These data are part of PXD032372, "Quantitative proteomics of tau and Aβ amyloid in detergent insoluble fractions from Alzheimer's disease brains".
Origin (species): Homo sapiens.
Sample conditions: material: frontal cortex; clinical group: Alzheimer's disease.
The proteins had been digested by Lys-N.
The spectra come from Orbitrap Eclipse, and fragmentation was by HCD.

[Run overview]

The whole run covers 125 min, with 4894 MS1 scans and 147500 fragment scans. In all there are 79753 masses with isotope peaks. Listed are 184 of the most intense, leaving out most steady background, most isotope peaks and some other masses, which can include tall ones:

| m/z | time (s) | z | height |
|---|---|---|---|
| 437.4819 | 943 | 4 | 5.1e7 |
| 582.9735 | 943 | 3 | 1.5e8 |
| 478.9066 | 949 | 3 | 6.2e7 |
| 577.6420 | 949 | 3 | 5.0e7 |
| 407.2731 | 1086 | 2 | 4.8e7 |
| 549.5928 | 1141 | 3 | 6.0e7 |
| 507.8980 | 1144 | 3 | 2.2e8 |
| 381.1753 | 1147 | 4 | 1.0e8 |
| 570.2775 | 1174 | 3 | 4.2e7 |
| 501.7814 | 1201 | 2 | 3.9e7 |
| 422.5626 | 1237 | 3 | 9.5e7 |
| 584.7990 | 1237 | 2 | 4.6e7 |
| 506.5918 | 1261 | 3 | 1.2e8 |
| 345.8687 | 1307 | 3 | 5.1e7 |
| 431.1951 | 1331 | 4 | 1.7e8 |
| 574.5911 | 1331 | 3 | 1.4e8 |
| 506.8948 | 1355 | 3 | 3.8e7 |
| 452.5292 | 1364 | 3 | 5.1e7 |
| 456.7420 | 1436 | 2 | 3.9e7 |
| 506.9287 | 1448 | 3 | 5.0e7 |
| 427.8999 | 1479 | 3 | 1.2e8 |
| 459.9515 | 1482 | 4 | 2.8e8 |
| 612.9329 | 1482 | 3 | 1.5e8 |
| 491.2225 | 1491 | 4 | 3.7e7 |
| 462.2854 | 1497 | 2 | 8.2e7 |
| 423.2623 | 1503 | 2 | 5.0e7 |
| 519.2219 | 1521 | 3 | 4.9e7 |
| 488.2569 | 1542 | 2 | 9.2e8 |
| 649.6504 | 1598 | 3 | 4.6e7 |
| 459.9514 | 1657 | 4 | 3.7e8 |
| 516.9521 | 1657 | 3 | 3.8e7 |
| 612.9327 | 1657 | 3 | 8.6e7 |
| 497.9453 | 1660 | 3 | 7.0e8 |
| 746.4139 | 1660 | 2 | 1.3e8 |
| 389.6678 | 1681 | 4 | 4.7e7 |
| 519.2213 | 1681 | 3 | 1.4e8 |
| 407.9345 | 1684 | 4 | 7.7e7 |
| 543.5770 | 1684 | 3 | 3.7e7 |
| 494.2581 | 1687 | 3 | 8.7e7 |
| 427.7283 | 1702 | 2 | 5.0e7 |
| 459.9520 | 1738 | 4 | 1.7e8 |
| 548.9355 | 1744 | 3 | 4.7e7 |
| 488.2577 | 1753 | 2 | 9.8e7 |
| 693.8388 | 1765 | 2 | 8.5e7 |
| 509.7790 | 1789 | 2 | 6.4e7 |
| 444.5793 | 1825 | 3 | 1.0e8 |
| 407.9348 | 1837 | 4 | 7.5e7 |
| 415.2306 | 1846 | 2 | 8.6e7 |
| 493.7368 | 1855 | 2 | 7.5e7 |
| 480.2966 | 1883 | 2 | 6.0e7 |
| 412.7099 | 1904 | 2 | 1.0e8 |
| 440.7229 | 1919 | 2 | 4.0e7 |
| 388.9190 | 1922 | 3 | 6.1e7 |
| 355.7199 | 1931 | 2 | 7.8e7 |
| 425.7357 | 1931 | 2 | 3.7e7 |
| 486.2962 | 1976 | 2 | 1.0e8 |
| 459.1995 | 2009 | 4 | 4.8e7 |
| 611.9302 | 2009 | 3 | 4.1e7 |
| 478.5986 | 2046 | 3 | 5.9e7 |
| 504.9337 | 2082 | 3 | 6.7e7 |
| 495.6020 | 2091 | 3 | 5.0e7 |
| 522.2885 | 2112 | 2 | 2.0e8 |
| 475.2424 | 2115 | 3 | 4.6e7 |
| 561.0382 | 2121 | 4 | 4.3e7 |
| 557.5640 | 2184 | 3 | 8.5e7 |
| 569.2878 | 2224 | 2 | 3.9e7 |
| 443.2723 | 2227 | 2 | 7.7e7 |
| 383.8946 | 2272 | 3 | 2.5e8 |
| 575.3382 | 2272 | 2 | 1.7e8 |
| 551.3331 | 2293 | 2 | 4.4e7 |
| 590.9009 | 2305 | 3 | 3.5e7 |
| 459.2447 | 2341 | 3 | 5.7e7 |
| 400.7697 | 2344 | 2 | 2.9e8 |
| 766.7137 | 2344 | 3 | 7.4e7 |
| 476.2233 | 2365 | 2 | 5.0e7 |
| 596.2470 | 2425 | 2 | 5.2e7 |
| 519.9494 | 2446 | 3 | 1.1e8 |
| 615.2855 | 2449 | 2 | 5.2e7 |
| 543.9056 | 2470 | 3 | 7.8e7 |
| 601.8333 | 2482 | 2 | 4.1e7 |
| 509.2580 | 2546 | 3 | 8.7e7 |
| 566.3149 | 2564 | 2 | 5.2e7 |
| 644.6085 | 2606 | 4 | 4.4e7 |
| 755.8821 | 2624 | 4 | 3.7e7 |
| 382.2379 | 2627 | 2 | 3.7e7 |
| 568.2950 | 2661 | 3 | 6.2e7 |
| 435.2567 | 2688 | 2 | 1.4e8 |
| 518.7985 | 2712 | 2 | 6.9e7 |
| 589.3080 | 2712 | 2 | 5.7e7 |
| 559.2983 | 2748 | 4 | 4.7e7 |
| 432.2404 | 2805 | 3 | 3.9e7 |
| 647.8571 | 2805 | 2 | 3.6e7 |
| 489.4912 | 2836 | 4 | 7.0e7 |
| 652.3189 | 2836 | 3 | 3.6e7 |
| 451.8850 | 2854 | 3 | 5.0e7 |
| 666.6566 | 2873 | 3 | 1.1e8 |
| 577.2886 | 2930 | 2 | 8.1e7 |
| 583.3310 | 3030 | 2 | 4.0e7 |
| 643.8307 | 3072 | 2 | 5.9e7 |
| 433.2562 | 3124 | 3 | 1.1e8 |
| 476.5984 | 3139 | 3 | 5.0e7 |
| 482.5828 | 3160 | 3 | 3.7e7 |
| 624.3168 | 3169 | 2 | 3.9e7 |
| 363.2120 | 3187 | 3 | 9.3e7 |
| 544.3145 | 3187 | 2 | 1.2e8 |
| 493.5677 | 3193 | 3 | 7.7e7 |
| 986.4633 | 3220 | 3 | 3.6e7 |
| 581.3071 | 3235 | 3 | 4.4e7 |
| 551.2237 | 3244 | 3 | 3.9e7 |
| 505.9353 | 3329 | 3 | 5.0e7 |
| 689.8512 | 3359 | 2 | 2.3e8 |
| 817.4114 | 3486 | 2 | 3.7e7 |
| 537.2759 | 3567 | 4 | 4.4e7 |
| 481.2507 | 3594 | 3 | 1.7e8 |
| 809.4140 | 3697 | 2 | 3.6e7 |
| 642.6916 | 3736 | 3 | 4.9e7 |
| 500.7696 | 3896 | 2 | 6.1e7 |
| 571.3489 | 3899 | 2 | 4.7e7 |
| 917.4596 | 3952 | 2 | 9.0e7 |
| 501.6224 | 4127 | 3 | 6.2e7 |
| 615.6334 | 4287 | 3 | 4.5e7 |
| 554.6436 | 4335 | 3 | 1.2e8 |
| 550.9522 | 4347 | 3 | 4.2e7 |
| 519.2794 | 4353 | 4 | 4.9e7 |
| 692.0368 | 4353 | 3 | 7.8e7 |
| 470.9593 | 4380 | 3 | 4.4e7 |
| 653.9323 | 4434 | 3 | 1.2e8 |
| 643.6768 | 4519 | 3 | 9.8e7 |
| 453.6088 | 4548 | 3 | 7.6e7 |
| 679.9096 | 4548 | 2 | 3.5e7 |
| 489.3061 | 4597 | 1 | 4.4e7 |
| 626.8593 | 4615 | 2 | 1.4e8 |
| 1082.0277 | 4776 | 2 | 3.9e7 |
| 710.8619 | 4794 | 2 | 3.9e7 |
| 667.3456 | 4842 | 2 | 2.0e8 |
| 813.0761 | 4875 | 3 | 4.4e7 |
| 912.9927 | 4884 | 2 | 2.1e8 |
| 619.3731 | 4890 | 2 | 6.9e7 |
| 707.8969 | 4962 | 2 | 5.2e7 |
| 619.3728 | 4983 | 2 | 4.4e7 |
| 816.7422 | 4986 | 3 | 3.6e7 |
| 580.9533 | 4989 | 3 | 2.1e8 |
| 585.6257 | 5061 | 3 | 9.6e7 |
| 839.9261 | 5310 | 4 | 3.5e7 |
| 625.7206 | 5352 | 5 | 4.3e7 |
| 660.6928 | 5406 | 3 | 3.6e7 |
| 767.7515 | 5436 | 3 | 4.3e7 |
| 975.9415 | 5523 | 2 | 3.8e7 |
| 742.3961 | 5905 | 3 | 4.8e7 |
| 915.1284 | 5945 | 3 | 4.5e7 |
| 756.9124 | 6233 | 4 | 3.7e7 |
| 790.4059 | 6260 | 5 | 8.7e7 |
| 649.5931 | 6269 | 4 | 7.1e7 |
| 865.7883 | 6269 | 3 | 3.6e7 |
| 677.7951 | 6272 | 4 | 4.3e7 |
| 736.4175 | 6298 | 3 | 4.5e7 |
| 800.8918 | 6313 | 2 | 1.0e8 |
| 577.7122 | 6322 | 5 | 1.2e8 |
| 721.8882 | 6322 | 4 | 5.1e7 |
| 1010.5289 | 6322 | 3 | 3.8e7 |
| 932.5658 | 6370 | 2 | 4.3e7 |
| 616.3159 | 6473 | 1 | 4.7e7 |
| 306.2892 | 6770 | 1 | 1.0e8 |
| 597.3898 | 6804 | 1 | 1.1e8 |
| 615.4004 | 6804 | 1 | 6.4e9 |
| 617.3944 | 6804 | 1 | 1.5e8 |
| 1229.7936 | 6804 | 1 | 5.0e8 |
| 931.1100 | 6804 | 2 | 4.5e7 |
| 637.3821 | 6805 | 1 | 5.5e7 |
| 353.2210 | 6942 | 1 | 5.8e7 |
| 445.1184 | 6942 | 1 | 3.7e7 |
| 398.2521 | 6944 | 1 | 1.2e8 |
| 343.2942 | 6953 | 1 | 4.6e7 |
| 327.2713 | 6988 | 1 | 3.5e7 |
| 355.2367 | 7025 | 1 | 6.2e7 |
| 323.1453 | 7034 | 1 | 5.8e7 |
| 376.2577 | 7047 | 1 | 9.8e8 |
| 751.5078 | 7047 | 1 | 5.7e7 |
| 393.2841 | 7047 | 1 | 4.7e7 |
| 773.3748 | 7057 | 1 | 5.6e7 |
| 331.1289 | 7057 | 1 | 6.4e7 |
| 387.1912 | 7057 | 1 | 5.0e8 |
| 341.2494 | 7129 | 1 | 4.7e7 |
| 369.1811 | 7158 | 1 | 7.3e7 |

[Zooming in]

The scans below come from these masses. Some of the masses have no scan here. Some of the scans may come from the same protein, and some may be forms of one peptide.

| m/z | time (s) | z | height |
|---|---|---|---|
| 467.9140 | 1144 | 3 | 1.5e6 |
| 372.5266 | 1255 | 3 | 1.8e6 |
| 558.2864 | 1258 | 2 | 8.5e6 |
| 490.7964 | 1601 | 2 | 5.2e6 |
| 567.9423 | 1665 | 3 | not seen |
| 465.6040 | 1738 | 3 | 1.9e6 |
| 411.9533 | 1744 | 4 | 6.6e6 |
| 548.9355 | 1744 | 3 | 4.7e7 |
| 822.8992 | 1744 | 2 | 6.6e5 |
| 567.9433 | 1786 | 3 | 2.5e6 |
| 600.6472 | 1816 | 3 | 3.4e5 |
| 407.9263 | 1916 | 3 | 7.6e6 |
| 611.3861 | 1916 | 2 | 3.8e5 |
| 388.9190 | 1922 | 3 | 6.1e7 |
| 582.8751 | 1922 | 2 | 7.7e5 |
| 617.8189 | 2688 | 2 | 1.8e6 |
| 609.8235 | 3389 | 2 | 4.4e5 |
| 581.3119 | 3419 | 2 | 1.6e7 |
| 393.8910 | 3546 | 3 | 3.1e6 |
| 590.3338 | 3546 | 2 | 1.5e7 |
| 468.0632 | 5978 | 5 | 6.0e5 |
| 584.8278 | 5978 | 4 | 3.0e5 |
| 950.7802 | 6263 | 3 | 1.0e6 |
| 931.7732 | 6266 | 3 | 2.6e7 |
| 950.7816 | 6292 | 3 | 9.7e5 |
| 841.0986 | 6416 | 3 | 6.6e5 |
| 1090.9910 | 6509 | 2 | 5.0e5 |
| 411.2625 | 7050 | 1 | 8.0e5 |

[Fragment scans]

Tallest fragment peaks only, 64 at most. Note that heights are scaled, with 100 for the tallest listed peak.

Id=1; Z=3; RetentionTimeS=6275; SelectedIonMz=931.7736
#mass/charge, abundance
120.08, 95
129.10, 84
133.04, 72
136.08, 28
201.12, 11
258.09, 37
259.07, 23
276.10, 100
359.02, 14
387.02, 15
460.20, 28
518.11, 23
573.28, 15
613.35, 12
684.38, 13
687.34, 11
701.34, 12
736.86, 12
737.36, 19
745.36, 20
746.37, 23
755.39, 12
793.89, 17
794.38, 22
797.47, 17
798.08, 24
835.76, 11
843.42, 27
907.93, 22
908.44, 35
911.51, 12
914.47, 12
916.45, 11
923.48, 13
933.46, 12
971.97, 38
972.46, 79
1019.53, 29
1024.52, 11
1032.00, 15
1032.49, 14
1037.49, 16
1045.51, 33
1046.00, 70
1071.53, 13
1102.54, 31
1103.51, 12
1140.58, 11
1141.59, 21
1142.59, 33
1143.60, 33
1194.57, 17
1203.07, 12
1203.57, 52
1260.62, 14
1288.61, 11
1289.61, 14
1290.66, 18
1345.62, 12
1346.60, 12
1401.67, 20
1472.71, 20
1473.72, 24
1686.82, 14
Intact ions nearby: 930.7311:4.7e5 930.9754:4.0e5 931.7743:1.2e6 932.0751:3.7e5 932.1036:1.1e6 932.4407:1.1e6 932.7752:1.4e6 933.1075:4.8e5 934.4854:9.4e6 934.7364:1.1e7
Best candidate: KAIHYALNC(+57.02)C(+57.02)GLAGGVEQFISDIC(+57.02)P - 99%
Marked peaks: Imm-F = 120.08 | Imm-C(cam) = 133.04 | Imm-Y = 136.08 | y2 = 276.10 | b5 = 613.35 | b6 = 684.38 | b12++ = 701.34 | b13++ = 736.86 | b13++ isotope = 737.36 | b15++ = 793.89 | b15++ isotope = 794.38 | b7 = 797.47 | b16++ = 843.42 | b17++ = 907.93 | b17++ isotope = 908.44 | b8 = 911.51 | b18++ = 971.97 | b18++ isotope = 972.46 | b19++ = 1045.51 | b9 = 1071.53 | b22-NH3++ = 1194.57 | b22++ = 1203.07 | b11 = 1288.61 | b11 isotope = 1289.61 | b12 = 1401.67 | b13 = 1472.71 | b13 isotope = 1473.72

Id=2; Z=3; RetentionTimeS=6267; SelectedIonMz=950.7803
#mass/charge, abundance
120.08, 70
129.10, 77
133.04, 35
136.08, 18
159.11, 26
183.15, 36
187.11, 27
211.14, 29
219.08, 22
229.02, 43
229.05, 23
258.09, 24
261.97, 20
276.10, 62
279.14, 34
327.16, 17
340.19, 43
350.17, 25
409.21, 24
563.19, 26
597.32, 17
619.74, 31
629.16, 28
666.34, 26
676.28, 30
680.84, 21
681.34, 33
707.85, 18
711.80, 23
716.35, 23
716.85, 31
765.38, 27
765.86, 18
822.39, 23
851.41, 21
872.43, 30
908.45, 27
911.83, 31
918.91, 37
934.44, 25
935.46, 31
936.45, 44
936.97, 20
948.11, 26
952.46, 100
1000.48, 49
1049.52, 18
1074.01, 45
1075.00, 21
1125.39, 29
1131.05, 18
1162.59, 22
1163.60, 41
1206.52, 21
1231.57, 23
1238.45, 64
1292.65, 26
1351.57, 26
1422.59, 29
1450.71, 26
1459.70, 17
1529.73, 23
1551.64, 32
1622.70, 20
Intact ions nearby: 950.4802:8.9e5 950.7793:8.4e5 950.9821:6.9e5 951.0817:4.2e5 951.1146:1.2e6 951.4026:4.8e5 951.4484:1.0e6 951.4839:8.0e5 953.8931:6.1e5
Best candidate: KAIH(+57.02)YALNC(+57.02)C(+57.02)GLAGGVEQFISDIC(+57.02)P - 30%
Marked peaks: Imm-F = 120.08 | Imm-C(cam) = 133.04 | Imm-Y = 136.08 | y2-H2O = 258.09 | y2 = 276.10 | b13++ = 765.38 | b15++ = 822.39 | y7 = 851.41 | b17++ = 936.45 | b18++ = 1000.48 | b19++ = 1074.01 | b22++ = 1231.57 | b13 = 1529.73

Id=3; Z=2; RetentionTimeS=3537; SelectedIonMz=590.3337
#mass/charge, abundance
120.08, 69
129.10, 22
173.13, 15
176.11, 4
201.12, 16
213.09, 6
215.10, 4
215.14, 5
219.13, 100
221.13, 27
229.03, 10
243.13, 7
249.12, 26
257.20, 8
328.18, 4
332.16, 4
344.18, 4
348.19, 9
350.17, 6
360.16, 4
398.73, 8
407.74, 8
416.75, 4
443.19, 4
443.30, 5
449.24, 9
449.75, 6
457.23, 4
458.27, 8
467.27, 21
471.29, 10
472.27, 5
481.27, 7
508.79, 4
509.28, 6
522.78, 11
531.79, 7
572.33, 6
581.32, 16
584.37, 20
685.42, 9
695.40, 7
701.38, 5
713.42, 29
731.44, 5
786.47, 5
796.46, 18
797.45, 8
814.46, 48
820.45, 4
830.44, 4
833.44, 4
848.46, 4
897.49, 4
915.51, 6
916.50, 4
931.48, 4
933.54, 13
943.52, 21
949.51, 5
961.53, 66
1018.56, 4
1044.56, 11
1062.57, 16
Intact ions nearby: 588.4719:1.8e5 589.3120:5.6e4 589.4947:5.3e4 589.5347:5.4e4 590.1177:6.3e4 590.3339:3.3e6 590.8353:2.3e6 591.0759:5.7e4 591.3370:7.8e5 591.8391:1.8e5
Best candidate: KKDVLETFTV - 99%
Marked peaks: Imm-F = 120.08 | y2-H2O = 201.12 | internal DV = 215.10 | internal LE-CO = 215.14 | y2 = 219.13 | internal TF-CO = 221.13 | internal LE = 243.13 | internal TF = 249.12 | b2 = 257.20 | internal DVL = 328.18 | internal TFT-H2O = 332.16 | internal LET = 344.18 | y3-H2O = 348.19 | internal TFT = 350.17 | b7-H2O++ = 398.73 | b7++ = 407.74 | y4-H2O = 449.24 | internal DVLE = 457.23 | b4 = 471.29 | b8-H2O++ = 472.27 | b8++ = 481.27 | b9-H2O++ = 522.78 | b9++ = 531.79 | prec-H2O++ = 581.32 | b5 = 584.37 | a6 = 685.42 | b6-H2O = 695.40 | b6 = 713.42 | a7 = 786.47 | b7-H2O = 796.46 | b7 = 814.46 | a8 = 933.54 | b8-H2O = 943.52 | b8 = 961.53 | b9 = 1062.57

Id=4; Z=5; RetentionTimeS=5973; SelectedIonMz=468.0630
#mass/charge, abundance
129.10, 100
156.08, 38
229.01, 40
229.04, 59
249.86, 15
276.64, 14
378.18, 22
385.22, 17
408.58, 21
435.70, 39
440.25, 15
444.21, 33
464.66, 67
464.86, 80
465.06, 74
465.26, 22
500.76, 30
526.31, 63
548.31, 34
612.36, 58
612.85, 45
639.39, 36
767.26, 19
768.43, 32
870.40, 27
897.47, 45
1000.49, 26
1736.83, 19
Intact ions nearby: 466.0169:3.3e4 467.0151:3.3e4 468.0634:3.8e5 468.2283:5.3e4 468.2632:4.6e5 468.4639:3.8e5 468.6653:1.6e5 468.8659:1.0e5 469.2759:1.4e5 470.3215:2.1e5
Best candidate: KREATADDLIKVVEELTRIH - 90%
Marked peaks: y1 = 156.08 | b7-NH3++ = 378.18 | y10+++ = 408.58 | b8-NH3++ = 435.70 | b8++ = 444.21 | prec-NH3^5 = 464.66 | prec-NH3^5 isotope = 464.86 | prec-NH3^5 2nd isotope = 465.06 | prec-NH3^5 3rd isotope = 465.26 | b9++ = 500.76 | y4 = 526.31 | y9++ = 548.31 | y10++ = 612.36 | y5 = 639.39 | y6 = 768.43 | b8-NH3 = 870.40 | y7 = 897.47 | b9 = 1000.49

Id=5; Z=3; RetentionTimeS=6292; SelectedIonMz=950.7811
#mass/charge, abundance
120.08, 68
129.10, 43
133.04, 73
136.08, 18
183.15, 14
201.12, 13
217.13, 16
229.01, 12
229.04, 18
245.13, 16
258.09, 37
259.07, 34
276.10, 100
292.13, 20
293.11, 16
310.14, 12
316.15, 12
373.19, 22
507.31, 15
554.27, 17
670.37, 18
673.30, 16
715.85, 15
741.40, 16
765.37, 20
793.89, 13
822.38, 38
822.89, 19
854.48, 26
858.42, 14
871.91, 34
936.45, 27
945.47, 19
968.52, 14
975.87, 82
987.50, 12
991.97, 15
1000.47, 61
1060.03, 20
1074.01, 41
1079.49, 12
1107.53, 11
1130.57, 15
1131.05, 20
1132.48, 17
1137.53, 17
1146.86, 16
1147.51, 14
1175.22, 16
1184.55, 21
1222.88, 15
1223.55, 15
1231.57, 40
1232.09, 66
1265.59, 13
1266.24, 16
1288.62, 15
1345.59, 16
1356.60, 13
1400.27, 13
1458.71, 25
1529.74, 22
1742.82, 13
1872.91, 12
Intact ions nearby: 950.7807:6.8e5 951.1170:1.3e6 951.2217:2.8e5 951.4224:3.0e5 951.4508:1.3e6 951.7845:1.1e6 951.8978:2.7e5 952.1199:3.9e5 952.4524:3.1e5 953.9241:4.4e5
Relative to scan 1, this peptide measures about 57.02 Da heavier. The peaks in common include scan 1's y2. Shifted by that mass: that scan's b5 to 670.37, b6 to 741.40, b7 to 854.48, b8 to 968.52, b12 to 1458.71.
Best candidate: KAIH(+57.02)YALNC(+57.02)C(+57.02)GLAGGVEQFISDIC(+57.02)P - 60%; alternatively (+57.02)-KAIHYALNC(+57.02)C(+57.02)GLAGGVEQFISDIC(+57.02)P - 5%
These differ only in where the modification sits.
Marked peaks, assuming the first: Imm-F = 120.08 | Imm-C(cam) = 133.04 | Imm-Y = 136.08 | internal IS = 201.12 | y2 = 276.10 | internal ISD = 316.15 | b4 = 507.31 | b5 = 670.37 | b11++ = 673.30 | b6 = 741.40 | b13++ = 765.37 | b14++ = 793.89 | b15++ = 822.38 | b7 = 854.48 | b17++ = 936.45 | b8 = 968.52 | b18-NH3++ = 991.97 | b18++ = 1000.47 | b19++ = 1074.01 | b20++ = 1130.57 | b22++ = 1231.57 | b10 = 1288.62 | b11 = 1345.59 | b12 = 1458.71 | b13 = 1529.74 | b16 = 1742.82

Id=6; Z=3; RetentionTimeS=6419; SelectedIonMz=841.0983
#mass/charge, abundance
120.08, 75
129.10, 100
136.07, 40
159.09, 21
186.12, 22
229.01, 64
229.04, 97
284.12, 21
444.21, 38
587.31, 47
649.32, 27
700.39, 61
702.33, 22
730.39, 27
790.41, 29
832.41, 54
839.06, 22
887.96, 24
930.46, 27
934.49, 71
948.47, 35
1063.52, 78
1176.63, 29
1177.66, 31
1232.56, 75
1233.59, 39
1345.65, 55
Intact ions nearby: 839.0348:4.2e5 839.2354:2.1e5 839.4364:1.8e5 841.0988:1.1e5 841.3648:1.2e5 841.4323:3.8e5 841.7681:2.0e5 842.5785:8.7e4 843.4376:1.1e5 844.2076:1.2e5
Best candidate: KTEPATGFIDGDLIESFLDISRP - 90%
Marked peaks: Imm-F = 120.08 | y5 = 587.31 | y6 = 700.39 | b8 = 832.41 | y8 = 934.49 | y9 = 1063.52 | y10 = 1176.63 | b12 = 1232.56 | b13 = 1345.65

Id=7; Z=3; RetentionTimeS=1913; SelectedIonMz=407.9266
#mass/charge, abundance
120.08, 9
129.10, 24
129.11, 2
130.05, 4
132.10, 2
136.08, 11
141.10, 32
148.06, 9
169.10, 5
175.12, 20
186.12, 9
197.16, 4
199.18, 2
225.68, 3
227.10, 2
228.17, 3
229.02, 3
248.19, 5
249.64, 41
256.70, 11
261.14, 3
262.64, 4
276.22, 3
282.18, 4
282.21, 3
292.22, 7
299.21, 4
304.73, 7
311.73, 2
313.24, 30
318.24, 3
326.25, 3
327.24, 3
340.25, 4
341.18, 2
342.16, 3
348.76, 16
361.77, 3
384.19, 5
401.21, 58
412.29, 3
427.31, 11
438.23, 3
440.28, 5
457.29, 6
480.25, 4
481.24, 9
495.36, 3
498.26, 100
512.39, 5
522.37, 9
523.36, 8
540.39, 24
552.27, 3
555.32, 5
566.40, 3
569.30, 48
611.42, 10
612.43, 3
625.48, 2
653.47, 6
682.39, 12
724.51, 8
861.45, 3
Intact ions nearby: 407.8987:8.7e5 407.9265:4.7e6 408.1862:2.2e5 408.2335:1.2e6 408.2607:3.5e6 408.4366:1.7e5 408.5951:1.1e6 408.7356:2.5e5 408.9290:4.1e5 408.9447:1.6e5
Best candidate: (+57.02)-KIKIIAPPER - 65%; alternatively K(+57.02)IKIIAPPER - 25%
These differ only in where the modification sits.
Marked peaks, assuming the first: Imm-R = 129.11 | b2-H2O++ = 141.10 | internal AP = 169.10 | y1 = 175.12 | b1 = 186.12 | internal PE = 227.10 | y4++ = 249.64 | b2-NH3 = 282.18 | b2 = 299.21 | b5++ = 327.24 | y3-NH3 = 384.19 | y3 = 401.21 | b3 = 427.31 | y4-H2O = 480.25 | y4-NH3 = 481.24 | y4 = 498.26 | a4 = 512.39 | b4-H2O = 522.37 | b4-NH3 = 523.36 | b4 = 540.39 | y5-NH3 = 552.27 | y5 = 569.30 | a5 = 625.48 | b5 = 653.47 | y6 = 682.39 | b6 = 724.51

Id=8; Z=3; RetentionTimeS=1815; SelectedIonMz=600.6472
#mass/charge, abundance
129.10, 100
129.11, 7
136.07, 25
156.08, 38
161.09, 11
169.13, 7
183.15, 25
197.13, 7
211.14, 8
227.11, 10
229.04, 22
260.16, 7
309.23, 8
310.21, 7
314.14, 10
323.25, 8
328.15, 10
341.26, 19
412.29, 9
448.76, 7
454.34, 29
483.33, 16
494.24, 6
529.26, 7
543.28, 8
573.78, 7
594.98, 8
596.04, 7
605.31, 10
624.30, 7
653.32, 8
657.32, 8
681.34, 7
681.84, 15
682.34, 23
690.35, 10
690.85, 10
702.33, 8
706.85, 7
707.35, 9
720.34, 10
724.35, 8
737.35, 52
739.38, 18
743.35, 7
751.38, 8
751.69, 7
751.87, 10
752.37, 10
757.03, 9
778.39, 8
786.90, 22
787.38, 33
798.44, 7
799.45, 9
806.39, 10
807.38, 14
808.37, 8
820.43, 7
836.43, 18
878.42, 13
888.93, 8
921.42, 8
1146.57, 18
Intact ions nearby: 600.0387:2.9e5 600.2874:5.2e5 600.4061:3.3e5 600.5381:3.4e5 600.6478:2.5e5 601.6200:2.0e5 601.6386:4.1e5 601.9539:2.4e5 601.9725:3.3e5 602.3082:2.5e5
Best candidate: KVVPETPKDTRC(+57.02)VEAA - 99%
Marked peaks: Imm-R = 129.11 | y2 = 161.09 | b2-NH3 = 211.14 | b3-H2O = 309.23 | b3-NH3 = 310.21 | y10++ = 573.78 | prec-NH3+++ = 594.98 | y11++ = 624.30 | y13++ = 737.35 | y14-NH3++ = 778.39 | y14++ = 786.90 | y7 = 806.39 | b14++ = 820.43 | y15++ = 836.43 | y8 = 921.42 | y10 = 1146.57

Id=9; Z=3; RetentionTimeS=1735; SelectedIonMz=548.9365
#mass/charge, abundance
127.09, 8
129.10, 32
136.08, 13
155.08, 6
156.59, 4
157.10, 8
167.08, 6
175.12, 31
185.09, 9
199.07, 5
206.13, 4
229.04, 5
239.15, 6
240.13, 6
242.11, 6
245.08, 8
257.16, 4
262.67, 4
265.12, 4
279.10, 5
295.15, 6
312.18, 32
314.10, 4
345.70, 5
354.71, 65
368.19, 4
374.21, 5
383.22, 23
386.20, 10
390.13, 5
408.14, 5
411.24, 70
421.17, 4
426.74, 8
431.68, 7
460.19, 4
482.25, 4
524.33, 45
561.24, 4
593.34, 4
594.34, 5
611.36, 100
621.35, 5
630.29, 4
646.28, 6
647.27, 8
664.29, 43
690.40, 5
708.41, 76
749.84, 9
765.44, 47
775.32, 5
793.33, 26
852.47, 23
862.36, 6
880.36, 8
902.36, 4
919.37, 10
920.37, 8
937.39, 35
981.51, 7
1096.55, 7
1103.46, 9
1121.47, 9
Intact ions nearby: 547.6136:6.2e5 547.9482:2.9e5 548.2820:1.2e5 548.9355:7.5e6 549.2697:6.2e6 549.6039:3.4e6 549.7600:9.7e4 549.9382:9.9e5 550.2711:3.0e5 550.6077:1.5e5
Best candidate: KQEYDESGPSIVHR - 99%
Marked peaks: internal GP-CO = 127.09 | Imm-Y = 136.08 | internal GP = 155.08 | y2++ = 156.59 | y1 = 175.12 | b3-NH3++ = 185.09 | y3++ = 206.13 | b2-H2O = 239.15 | b2-NH3 = 240.13 | internal SGP = 242.11 | internal DE = 245.08 | b2 = 257.16 | y4++ = 262.67 | internal YD = 279.10 | y2-NH3 = 295.15 | y2 = 312.18 | y6-H2O++ = 345.70 | y6++ = 354.71 | b3-H2O = 368.19 | y7-H2O++ = 374.21 | y7++ = 383.22 | b3 = 386.20 | internal EYD-H2O = 390.13 | internal EYD = 408.14 | y3 = 411.24 | internal QEY = 421.17 | y8++ = 426.74 | b7-H2O++ = 431.68 | b8-H2O++ = 460.19 | y9-H2O++ = 482.25 | y4 = 524.33 | b10++ = 561.24 | y5-H2O = 593.34 | y5-NH3 = 594.34 | y5 = 611.36 | b5-H2O = 646.28 | b5-NH3 = 647.27 | b5 = 664.29 | y6-H2O = 690.40 | y6 = 708.41 | y13-H2O++ = 749.84 | y7 = 765.44 | b6-H2O = 775.32 | b6 = 793.33 | y8 = 852.47 | b7 = 880.36 | b8-H2O = 919.37 | b8-NH3 = 920.37 | b8 = 937.39 | y9 = 981.51 | b10-H2O = 1103.46 | b10 = 1121.47

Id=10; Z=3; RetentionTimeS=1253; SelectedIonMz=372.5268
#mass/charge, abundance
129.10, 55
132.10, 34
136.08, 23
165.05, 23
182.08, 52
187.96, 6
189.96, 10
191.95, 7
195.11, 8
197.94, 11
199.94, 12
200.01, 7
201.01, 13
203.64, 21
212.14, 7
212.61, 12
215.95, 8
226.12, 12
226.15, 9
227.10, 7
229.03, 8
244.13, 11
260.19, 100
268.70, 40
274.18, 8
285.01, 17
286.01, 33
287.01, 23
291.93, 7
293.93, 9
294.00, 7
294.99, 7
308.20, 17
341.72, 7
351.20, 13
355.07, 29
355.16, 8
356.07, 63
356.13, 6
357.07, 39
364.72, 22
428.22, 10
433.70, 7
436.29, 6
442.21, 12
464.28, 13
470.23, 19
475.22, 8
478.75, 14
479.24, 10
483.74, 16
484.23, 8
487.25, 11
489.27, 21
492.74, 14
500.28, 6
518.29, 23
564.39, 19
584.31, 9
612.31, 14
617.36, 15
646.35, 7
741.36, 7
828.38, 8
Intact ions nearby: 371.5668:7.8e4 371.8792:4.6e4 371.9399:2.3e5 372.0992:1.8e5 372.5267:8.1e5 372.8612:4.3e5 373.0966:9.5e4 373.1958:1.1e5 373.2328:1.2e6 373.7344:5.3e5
Best candidate: KDEPQRETL - 99%
Marked peaks: y1 = 132.10 | b2-H2O = 226.12 | b2-NH3 = 227.10 | b2 = 244.13 | b3-H2O = 355.16 | y7-NH3++ = 428.22 | b7-NH3++ = 433.70 | b7++ = 442.21 | b4 = 470.23 | b8-H2O++ = 483.74 | b8-NH3++ = 484.23 | b8++ = 492.74 | y4-H2O = 500.28 | y4 = 518.29 | y5 = 646.35

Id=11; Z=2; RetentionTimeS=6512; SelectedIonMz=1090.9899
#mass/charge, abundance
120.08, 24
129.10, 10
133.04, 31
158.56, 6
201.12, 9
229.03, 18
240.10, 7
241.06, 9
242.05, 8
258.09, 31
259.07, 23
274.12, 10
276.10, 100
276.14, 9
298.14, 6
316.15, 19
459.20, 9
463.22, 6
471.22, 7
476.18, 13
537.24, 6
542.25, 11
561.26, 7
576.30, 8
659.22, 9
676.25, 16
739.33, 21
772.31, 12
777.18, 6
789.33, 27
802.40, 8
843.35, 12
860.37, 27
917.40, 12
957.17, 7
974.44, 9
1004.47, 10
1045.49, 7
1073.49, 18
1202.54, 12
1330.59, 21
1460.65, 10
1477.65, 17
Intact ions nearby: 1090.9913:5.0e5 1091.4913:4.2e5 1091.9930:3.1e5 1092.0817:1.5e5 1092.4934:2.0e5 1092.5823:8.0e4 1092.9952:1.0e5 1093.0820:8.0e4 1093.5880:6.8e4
Against scan 1, this peptide measures about 612.33 Da lighter. Recurring here: that scan's y2. Shifted by that mass: scan 1's b9 to 459.20 (b4 here), b12 to 789.33 (b7 here), b13 to 860.37 (b8 here).
Best candidate: ALNC(+57.02)C(+57.02)GLAGGVEQFISDIC(+57.02)P - 99%
Marked peaks: Imm-F = 120.08 | Imm-C(cam) = 133.04 | internal IS = 201.12 | internal IC(+57.02) = 274.12 | y2 = 276.10 | internal ISD-H2O = 298.14 | internal ISD = 316.15 | b4 = 459.20 | internal FISD = 463.22 | internal SDIC(+57.02) = 476.18 | b6-NH3 = 659.22 | b6 = 676.25 | b7-NH3 = 772.31 | b7 = 789.33 | b8-NH3 = 843.35 | b8 = 860.37 | b9 = 917.40 | b10 = 974.44 | a11 = 1045.49 | b11 = 1073.49 | b12 = 1202.54 | b13 = 1330.59 | b14-NH3 = 1460.65 | b14 = 1477.65

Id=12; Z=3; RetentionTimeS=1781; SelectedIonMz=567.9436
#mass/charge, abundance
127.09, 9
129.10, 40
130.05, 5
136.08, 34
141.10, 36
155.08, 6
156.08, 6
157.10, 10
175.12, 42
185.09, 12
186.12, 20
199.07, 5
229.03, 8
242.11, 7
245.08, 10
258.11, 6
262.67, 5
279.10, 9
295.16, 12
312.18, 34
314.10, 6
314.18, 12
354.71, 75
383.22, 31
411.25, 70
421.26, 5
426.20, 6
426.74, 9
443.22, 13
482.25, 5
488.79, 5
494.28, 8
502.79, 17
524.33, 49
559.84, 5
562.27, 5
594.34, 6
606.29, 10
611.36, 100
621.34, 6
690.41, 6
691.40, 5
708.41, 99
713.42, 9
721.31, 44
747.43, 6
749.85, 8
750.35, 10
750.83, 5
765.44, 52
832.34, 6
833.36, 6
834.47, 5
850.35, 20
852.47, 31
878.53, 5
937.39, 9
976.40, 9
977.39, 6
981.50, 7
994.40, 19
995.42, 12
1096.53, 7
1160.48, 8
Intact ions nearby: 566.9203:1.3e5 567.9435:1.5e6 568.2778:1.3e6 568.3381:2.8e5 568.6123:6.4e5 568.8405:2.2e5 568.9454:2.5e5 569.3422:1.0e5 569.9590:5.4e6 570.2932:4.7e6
Against scan 9, the neutral mass is about 57.02 Da heavier. Shared peaks include scan 9's y5, y6, y6++, y7, y7++, y8, y8++ and y9. Moved by the same mass: that scan's b2 to 314.18, b3 to 443.22, b5 to 721.31, b6 to 850.35, b7 to 937.39.
Best candidate: (+57.02)-KQEYDESGPSIVHR - 75%; alternatively K(+57.02)QEYDESGPSIVHR - 10%
These differ only in where the modification sits.
Marked peaks, assuming the first: internal GP-CO = 127.09 | Imm-Y = 136.08 | internal GP = 155.08 | internal PS-CO = 157.10 | y1 = 175.12 | internal PS = 185.09 | b1 = 186.12 | internal SGP = 242.11 | internal DE = 245.08 | internal QE = 258.11 | y4++ = 262.67 | internal YD = 279.10 | y2 = 312.18 | b2 = 314.18 | y6++ = 354.71 | y7++ = 383.22 | y3 = 411.25 | b3-NH3 = 426.20 | y8++ = 426.74 | b3 = 443.22 | y9-H2O++ = 482.25 | y4 = 524.33 | prec-NH3+++ = 562.27 | y5-NH3 = 594.34 | b4 = 606.29 | y5 = 611.36 | y6-H2O = 690.41 | y6 = 708.41 | b5 = 721.31 | y7-H2O = 747.43 | y13-H2O++ = 749.85 | y13-H2O++ isotope = 750.35 | y7 = 765.44 | b6-H2O = 832.34 | b6 = 850.35 | y8 = 852.47 | b7 = 937.39 | b8-H2O = 976.40 | y9 = 981.50 | b8 = 994.40 | y10 = 1096.53 | b10-H2O = 1160.48

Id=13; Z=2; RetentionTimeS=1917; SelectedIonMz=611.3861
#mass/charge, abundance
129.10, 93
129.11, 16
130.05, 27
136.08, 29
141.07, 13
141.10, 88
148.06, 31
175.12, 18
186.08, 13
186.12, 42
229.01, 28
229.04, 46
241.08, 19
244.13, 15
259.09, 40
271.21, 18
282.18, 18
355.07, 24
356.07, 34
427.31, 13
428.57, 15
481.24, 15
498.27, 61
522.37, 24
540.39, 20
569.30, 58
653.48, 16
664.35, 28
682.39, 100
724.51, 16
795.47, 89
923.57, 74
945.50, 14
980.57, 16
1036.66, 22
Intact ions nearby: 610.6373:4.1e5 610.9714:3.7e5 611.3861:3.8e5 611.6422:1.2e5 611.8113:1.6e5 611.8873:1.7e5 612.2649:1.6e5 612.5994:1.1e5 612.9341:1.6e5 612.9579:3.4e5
Best candidate: (+57.02)-KIKIIAPPER - 75%; alternatively K(+57.02)IKIIAPPER - 15%
These differ only in where the modification sits.
Marked peaks, assuming the first: Imm-R = 129.11 | y1 = 175.12 | b1 = 186.12 | a2 = 271.21 | b2-NH3 = 282.18 | b3 = 427.31 | y4-NH3 = 481.24 | y4 = 498.27 | b4-H2O = 522.37 | b4 = 540.39 | y5 = 569.30 | b5 = 653.48 | y6 = 682.39 | b6 = 724.51 | y7 = 795.47 | y8 = 923.57 | y9 = 1036.66

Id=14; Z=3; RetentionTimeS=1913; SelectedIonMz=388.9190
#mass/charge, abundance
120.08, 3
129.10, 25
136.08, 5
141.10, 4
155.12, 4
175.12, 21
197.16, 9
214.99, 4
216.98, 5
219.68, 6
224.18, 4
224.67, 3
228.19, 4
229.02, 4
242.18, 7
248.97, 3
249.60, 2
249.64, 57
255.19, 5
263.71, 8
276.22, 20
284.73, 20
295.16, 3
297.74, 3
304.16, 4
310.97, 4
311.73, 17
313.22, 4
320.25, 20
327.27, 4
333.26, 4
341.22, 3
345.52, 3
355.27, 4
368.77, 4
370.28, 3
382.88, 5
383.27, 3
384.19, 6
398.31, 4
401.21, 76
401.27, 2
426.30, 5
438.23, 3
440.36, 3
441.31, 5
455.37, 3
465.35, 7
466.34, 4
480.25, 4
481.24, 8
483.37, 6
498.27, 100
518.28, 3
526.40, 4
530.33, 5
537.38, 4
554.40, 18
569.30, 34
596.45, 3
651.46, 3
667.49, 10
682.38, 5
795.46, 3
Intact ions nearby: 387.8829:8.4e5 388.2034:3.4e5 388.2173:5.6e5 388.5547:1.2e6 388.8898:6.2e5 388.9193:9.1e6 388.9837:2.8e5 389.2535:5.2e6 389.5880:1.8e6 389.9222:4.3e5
Best candidate: KIKIIAPPER - 99%
Marked peaks: y1 = 175.12 | b2-H2O = 224.18 | b2 = 242.18 | y4++ = 249.64 | y2 = 304.16 | internal IKI = 355.27 | b3 = 370.28 | y3-NH3 = 384.19 | y3 = 401.21 | internal KIIA = 426.30 | a4 = 455.37 | b4-H2O = 465.35 | b4-NH3 = 466.34 | y4-H2O = 480.25 | y4-NH3 = 481.24 | b4 = 483.37 | y4 = 498.27 | y5 = 569.30 | b5 = 596.45 | b6 = 667.49 | y6 = 682.38 | y7 = 795.46

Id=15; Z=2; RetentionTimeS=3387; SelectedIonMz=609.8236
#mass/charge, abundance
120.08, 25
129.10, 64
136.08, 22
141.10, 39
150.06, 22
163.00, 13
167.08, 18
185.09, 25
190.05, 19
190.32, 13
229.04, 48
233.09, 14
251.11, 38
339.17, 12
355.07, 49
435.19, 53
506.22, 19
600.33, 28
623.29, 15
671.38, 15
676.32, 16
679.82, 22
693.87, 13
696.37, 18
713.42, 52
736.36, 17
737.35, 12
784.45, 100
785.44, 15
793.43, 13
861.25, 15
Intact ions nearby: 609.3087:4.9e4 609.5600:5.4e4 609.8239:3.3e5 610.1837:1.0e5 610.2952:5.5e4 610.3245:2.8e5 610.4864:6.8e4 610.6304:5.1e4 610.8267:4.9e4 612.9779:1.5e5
Best candidate: KE(+57.02)ITALAPSTM - 60%; alternatively (+57.02)-KEITALAPSTM - 5%
These differ only in where the modification sits.
Marked peaks, assuming the first: y1 = 150.06 | y2-H2O = 233.09 | y2 = 251.11 | y4 = 435.19 | y5 = 506.22 | b6 = 713.42 | b7 = 784.45

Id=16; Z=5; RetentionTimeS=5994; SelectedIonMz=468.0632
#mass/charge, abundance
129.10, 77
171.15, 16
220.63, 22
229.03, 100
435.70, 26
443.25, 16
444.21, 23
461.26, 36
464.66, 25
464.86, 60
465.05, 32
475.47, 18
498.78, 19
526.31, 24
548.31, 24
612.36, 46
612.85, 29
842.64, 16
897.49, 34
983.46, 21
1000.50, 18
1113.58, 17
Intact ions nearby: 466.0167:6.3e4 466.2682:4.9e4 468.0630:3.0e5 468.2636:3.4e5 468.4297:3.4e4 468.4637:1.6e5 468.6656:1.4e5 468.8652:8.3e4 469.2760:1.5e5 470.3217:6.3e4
The same precursor as scan 4 and at about the same time. The peaks in common include that scan's b9, y4, y7, y9++ and y10++.
Best candidate: KREATADDLIKVVEELTRIH - 90%
Marked peaks: b8-NH3++ = 435.70 | prec-NH3^5 = 464.66 | prec-NH3^5 isotope = 464.86 | y8++ = 498.78 | y4 = 526.31 | y9++ = 548.31 | y10++ = 612.36 | y7 = 897.49 | b9-NH3 = 983.46 | b9 = 1000.50 | b10 = 1113.58

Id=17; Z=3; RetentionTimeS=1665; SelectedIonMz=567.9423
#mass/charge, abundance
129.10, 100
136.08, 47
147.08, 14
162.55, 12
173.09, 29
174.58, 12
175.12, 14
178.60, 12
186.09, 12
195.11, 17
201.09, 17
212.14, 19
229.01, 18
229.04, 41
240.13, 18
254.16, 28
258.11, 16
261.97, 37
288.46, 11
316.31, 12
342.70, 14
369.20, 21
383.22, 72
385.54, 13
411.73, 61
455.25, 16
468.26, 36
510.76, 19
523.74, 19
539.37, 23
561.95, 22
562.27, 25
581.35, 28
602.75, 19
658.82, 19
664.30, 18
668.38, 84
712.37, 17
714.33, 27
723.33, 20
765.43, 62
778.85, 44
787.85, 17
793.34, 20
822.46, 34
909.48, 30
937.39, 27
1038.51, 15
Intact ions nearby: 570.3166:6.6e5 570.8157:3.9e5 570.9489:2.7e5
Against scan 9, the neutral mass is about 57.02 Da heavier. Shared peaks include that scan's b5, b6, b8 and y1. Moved by the same mass: scan 9's y2 to 369.20, y3 to 468.26, y4 to 581.35, y5 to 668.38, y6 to 765.43.
Best candidate: KQEYDESGPSIVH(+57.02)R - 90%
Marked peaks: Imm-Y = 136.08 | y1 = 175.12 | b2-NH3 = 240.13 | internal QE = 258.11 | y2 = 369.20 | y6++ = 383.22 | y7++ = 411.73 | y8++ = 455.25 | y3 = 468.26 | y9-H2O++ = 510.76 | prec-H2O+++ = 561.95 | prec-NH3+++ = 562.27 | y4 = 581.35 | y11++ = 658.82 | b5 = 664.30 | y5 = 668.38 | y12-H2O++ = 714.33 | y12++ = 723.33 | y6 = 765.43 | y13-NH3++ = 778.85 | b6 = 793.34 | y7 = 822.46 | y8 = 909.48 | b8 = 937.39

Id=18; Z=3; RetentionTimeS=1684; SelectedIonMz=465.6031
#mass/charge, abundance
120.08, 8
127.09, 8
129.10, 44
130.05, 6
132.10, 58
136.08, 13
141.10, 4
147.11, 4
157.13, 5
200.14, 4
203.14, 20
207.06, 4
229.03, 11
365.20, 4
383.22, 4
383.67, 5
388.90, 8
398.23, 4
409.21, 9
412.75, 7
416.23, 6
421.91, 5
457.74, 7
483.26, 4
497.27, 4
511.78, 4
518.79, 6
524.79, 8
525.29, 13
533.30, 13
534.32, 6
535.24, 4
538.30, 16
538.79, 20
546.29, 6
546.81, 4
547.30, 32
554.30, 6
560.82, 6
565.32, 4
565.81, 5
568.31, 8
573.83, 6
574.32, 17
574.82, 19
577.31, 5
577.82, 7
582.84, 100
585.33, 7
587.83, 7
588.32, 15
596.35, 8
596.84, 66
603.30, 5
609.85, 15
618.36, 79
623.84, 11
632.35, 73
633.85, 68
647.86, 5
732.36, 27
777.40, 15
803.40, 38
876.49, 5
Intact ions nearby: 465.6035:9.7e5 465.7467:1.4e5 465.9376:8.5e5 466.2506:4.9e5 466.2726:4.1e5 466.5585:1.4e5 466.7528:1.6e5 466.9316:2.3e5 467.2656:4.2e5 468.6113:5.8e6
Best candidate: KAKHVETGEIVAL - 90%; alternatively KPHRYRPGTVAL - 5%
More than one peptide fits the precursor and some of the fragments.
Marked peaks, assuming the first: y1 = 132.10 | b2 = 200.14 | y2 = 203.14 | y10-H2O++ = 525.29 | b10-H2O++ = 538.30 | b10-NH3++ = 538.79 | b10++ = 547.30 | b11-H2O++ = 587.83 | b11-NH3++ = 588.32 | b11++ = 596.84 | b12-NH3++ = 623.84 | b12++ = 632.35 | y12++ = 633.85

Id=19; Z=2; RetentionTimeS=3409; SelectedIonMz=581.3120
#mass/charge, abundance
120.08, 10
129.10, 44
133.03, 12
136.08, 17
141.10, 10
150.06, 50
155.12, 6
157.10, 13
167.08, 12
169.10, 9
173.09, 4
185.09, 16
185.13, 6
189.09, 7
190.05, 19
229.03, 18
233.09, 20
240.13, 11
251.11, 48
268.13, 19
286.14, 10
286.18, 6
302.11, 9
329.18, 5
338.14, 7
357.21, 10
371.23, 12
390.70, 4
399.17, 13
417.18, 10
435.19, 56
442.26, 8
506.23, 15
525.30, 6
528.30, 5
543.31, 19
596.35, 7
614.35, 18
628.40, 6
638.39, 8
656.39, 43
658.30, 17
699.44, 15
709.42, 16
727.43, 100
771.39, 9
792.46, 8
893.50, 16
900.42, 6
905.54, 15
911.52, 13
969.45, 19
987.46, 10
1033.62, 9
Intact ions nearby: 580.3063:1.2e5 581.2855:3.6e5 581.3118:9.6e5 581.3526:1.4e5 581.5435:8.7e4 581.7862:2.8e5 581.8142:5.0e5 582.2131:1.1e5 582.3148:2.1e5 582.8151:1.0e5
Best candidate: KEITALAPSTM - 98%
Marked peaks: internal AP-CO = 141.10 | y1 = 150.06 | internal PS-CO = 157.10 | internal PS-H2O = 167.08 | internal AP = 169.10 | internal TA = 173.09 | internal PS = 185.09 | internal AL = 185.13 | internal ST = 189.09 | y2-H2O = 233.09 | b2-H2O = 240.13 | y2 = 251.11 | internal PST-H2O = 268.13 | internal PST = 286.14 | internal ITA = 286.18 | y3 = 338.14 | internal TALA = 357.21 | b3 = 371.23 | y4-H2O = 417.18 | y4 = 435.19 | y5 = 506.23 | b5-H2O = 525.30 | b5 = 543.31 | a6 = 628.40 | b6-H2O = 638.39 | b6 = 656.39 | a7 = 699.44 | b7-H2O = 709.42 | b7 = 727.43 | b9-H2O = 893.50 | b9 = 911.52

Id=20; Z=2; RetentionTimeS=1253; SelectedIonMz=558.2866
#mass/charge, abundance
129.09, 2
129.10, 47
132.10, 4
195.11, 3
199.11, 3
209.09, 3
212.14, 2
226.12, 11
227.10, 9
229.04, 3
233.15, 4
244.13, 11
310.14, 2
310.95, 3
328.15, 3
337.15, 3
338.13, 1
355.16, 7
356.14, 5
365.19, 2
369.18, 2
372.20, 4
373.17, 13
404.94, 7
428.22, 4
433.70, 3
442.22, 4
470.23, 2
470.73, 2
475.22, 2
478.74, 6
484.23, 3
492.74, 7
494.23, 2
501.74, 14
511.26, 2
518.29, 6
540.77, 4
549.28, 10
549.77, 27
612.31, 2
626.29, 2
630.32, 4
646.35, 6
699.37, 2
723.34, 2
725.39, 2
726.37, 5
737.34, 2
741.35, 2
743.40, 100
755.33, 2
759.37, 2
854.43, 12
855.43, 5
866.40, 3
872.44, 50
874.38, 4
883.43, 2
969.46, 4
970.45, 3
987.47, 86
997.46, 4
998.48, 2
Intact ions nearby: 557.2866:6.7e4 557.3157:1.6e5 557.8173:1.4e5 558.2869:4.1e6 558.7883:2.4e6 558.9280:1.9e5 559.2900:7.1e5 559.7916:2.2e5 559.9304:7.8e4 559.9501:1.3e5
The same neutral mass as scan 10, at another charge and at about the same time. Recurring here: scan 10's b2, b7++, b8++, y1, y4 and y5.
Best candidate: KDEPQRETL - 99%
Marked peaks: y1 = 132.10 | b2-H2O = 226.12 | b2-NH3 = 227.10 | y2 = 233.15 | b2 = 244.13 | b3-H2O = 355.16 | b3-NH3 = 356.14 | b6-NH3++ = 369.18 | y6++ = 372.20 | b3 = 373.17 | b7-NH3++ = 433.70 | b7++ = 442.22 | b8-NH3++ = 484.23 | b8++ = 492.74 | y8++ = 494.23 | internal EPQR = 511.26 | y4 = 518.29 | prec-H2O++ = 549.28 | prec-NH3++ = 549.77 | internal PQRET = 612.31 | y5 = 646.35 | y6-H2O = 725.39 | y6-NH3 = 726.37 | y6 = 743.40 | y7-H2O = 854.43 | y7-NH3 = 855.43 | b7-NH3 = 866.40 | y7 = 872.44 | b7 = 883.43 | y8-H2O = 969.46 | y8-NH3 = 970.45 | y8 = 987.47

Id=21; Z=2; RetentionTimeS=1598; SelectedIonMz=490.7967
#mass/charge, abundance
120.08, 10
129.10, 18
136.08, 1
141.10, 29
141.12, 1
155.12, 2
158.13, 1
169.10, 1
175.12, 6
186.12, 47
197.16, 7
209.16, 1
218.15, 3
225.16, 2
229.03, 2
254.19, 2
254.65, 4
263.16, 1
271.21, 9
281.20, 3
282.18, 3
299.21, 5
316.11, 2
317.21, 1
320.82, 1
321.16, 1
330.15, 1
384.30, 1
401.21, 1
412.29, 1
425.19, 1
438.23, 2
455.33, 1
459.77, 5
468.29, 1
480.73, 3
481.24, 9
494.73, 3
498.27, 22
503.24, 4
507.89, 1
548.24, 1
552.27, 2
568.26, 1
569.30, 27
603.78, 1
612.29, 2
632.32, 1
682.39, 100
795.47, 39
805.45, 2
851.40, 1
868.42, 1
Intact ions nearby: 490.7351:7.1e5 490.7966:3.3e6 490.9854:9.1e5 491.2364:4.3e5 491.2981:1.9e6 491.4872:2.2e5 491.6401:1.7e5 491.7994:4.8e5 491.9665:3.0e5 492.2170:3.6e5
Best candidate: K(+57.02)IIAPPER - 45%; alternatively (+57.02)-KIIAPPER - 40%
These differ only in where the modification sits.
Marked peaks, assuming the first: internal AP-CO = 141.10 | a1 = 158.13 | internal AP = 169.10 | y1 = 175.12 | a2 = 271.21 | b2-H2O = 281.20 | b2-NH3 = 282.18 | b2 = 299.21 | a3 = 384.30 | y3 = 401.21 | b3 = 412.29 | y4-NH3 = 481.24 | y4 = 498.27 | y5-NH3 = 552.27 | y5 = 569.30 | y6 = 682.39 | y7 = 795.47

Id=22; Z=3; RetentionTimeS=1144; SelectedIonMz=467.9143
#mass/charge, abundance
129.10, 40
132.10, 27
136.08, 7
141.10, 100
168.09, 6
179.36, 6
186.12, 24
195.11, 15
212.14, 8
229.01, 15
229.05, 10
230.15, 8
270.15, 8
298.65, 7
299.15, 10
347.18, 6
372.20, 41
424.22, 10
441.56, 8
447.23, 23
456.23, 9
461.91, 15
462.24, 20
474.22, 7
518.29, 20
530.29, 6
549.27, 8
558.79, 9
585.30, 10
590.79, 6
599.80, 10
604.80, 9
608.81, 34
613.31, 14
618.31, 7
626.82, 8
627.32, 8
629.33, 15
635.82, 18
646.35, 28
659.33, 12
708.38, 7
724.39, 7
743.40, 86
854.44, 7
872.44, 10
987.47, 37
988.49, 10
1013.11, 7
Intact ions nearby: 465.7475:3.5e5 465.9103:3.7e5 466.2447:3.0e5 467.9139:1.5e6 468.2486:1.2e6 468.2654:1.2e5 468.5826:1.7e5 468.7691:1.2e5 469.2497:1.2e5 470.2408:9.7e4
Against scan 20, this peptide measures about 286.16 Da heavier. Recurring here: scan 20's y1, y4, y5, y6, y6++, y7 and y8. Moved by the same mass, divided by the ion's charge: that scan's b2 to 530.29 (b4 here), b3 to 659.33 (b5 here), b7++ to 585.30 (b9++ here), b8++ to 635.82 (b10++ here).
Best candidate: (+57.02)-KTKDEPQRETL - 70%; alternatively K(+57.02)TKDEPQRETL - 10%; alternatively KTK(+57.02)DEPQRETL - 10%
These differ only in where the modification sits.
Marked peaks, assuming the first: y1 = 132.10 | b1 = 186.12 | internal TK-H2O = 212.14 | internal TK = 230.15 | b2-NH3 = 270.15 | y6++ = 372.20 | prec-H2O+++ = 461.91 | prec-NH3+++ = 462.24 | internal TKDE = 474.22 | y4 = 518.29 | b4 = 530.29 | b9++ = 585.30 | y10-H2O++ = 599.80 | y10++ = 608.81 | b10-H2O++ = 626.82 | b10-H2O++ isotope = 627.32 | y5-NH3 = 629.33 | b10++ = 635.82 | y5 = 646.35 | b5 = 659.33 | y6 = 743.40 | y7-H2O = 854.44 | y7 = 872.44 | y8 = 987.47

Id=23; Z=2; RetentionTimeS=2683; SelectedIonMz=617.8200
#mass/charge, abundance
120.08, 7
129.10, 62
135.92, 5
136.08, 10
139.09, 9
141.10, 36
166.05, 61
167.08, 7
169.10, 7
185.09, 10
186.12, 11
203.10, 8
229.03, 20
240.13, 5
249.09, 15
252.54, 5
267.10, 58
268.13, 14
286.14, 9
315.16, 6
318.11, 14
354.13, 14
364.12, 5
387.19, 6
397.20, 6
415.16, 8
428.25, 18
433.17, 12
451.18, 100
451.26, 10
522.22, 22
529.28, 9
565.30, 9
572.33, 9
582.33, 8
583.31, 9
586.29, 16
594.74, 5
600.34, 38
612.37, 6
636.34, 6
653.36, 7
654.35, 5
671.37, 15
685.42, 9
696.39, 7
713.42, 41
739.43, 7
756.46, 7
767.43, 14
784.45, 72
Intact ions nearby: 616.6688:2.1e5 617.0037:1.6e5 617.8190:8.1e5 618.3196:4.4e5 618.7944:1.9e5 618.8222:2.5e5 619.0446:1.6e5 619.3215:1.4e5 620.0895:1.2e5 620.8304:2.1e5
Best candidate: (+57.02)-KEITALAPSTM(+15.99) - 80%; alternatively KE(+57.02)ITALAPSTM(+15.99) - 5%
These differ only in where the modification sits.
Marked peaks, assuming the first: internal AP-CO = 141.10 | y1 = 166.05 | internal PS-H2O = 167.08 | internal AP = 169.10 | internal PS = 185.09 | b1 = 186.12 | y2-CH4SO = 203.10 | y2-H2O = 249.09 | y2 = 267.10 | internal PST-H2O = 268.13 | internal PST = 286.14 | b2 = 315.16 | y3 = 354.13 | y4-CH4SO = 387.19 | b3 = 428.25 | y4-H2O = 433.17 | y4 = 451.18 | y5 = 522.22 | b5-H2O = 582.33 | b5-NH3 = 583.31 | b5 = 600.34 | a6 = 685.42 | b6-NH3 = 696.39 | b6 = 713.42 | a7 = 756.46 | b7-NH3 = 767.43 | b7 = 784.45

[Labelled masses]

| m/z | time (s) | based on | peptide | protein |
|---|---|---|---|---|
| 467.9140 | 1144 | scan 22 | (+57.02)-KTKDEPQRETL (site uncertain) | CD9 |
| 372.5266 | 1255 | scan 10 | KDEPQRETL | CD9 |
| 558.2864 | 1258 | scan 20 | KDEPQRETL | CD9 |
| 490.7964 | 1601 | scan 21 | K(+57.02)IIAPPER (site uncertain) | ACTG1 (or a close relative) |
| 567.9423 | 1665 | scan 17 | KQEYDESGPSIVH(+57.02)R | ACTG1 (or a close relative) |
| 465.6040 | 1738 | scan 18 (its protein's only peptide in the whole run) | KAKHVETGEIVAL | CDK20 (rests on one peptide) |
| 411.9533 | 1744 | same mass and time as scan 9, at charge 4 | KQEYDESGPSIVHR | ACTG1 (or a close relative) |
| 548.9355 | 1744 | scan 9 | KQEYDESGPSIVHR | ACTG1 (or a close relative) |
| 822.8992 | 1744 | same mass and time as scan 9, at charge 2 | KQEYDESGPSIVHR | ACTG1 (or a close relative) |
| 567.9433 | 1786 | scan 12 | (+57.02)-KQEYDESGPSIVHR (site uncertain) | ACTG1 (or a close relative) |
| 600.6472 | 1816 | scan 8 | KVVPETPKDTRC(+57.02)VEAA | AMER2 |
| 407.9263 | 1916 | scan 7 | (+57.02)-KIKIIAPPER (site uncertain) | ACTG1 (or a close relative) |
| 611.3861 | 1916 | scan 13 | (+57.02)-KIKIIAPPER (site uncertain) | ACTG1 (or a close relative) |
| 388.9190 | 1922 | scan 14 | KIKIIAPPER | ACTG1 (or a close relative) |
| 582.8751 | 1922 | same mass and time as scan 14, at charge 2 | KIKIIAPPER | ACTG1 (or a close relative) |
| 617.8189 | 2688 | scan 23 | (+57.02)-KEITALAPSTM(+15.99) (site uncertain) | ACTG1 (or a close relative) |
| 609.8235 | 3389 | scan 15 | KE(+57.02)ITALAPSTM (uncertain) | ACTG1 (or a close relative), if the peptide is right |
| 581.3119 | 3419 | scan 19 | KEITALAPSTM | ACTG1 (or a close relative) |
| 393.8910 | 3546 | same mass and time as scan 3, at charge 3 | KKDVLETFTV | CD9 |
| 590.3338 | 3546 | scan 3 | KKDVLETFTV | CD9 |
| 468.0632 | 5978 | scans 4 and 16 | KREATADDLIKVVEELTRIH | DDB1 |
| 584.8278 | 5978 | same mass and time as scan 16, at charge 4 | KREATADDLIKVVEELTRIH | DDB1 |
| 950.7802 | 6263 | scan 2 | KAIH(+57.02)YALNC(+57.02)C(+57.02)GLAGGVEQFISDIC(+57.02)P (only a guess) | CD9, if the peptide is right |
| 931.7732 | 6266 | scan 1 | KAIHYALNC(+57.02)C(+57.02)GLAGGVEQFISDIC(+57.02)P | CD9 |
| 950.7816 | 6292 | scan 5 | KAIH(+57.02)YALNC(+57.02)C(+57.02)GLAGGVEQFISDIC(+57.02)P (uncertain) | CD9, if the peptide is right |
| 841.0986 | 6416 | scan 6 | KTEPATGFIDGDLIESFLDISRP | DDB1 |
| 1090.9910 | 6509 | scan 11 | ALNC(+57.02)C(+57.02)GLAGGVEQFISDIC(+57.02)P | CD9 |
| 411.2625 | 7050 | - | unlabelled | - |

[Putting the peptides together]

- Scans 1, 3, 10, 11, 20 and 22: 5 peptides of CD9 antigen (CD9, P21926). These scans cover residues 133-178 of its 228 residues. Scans 2 and 5 may belong here too.
- Scans 4, 6 and 16: 2 peptides of DNA damage-binding protein 1 (DDB1, Q16531). These scans cover residues 1081-1103 and 1121-1140 of its 1140 residues.
- Scans 7, 9, 12, 13, 14, 17, 19, 21 and 23: 4 peptides of Actin, cytoplasmic 2 (ACTG1, P63261). These scans cover residues 315-335 and 359-372 of its 375 residues. Each could also come from a close relative. Scan 15 may belong here too.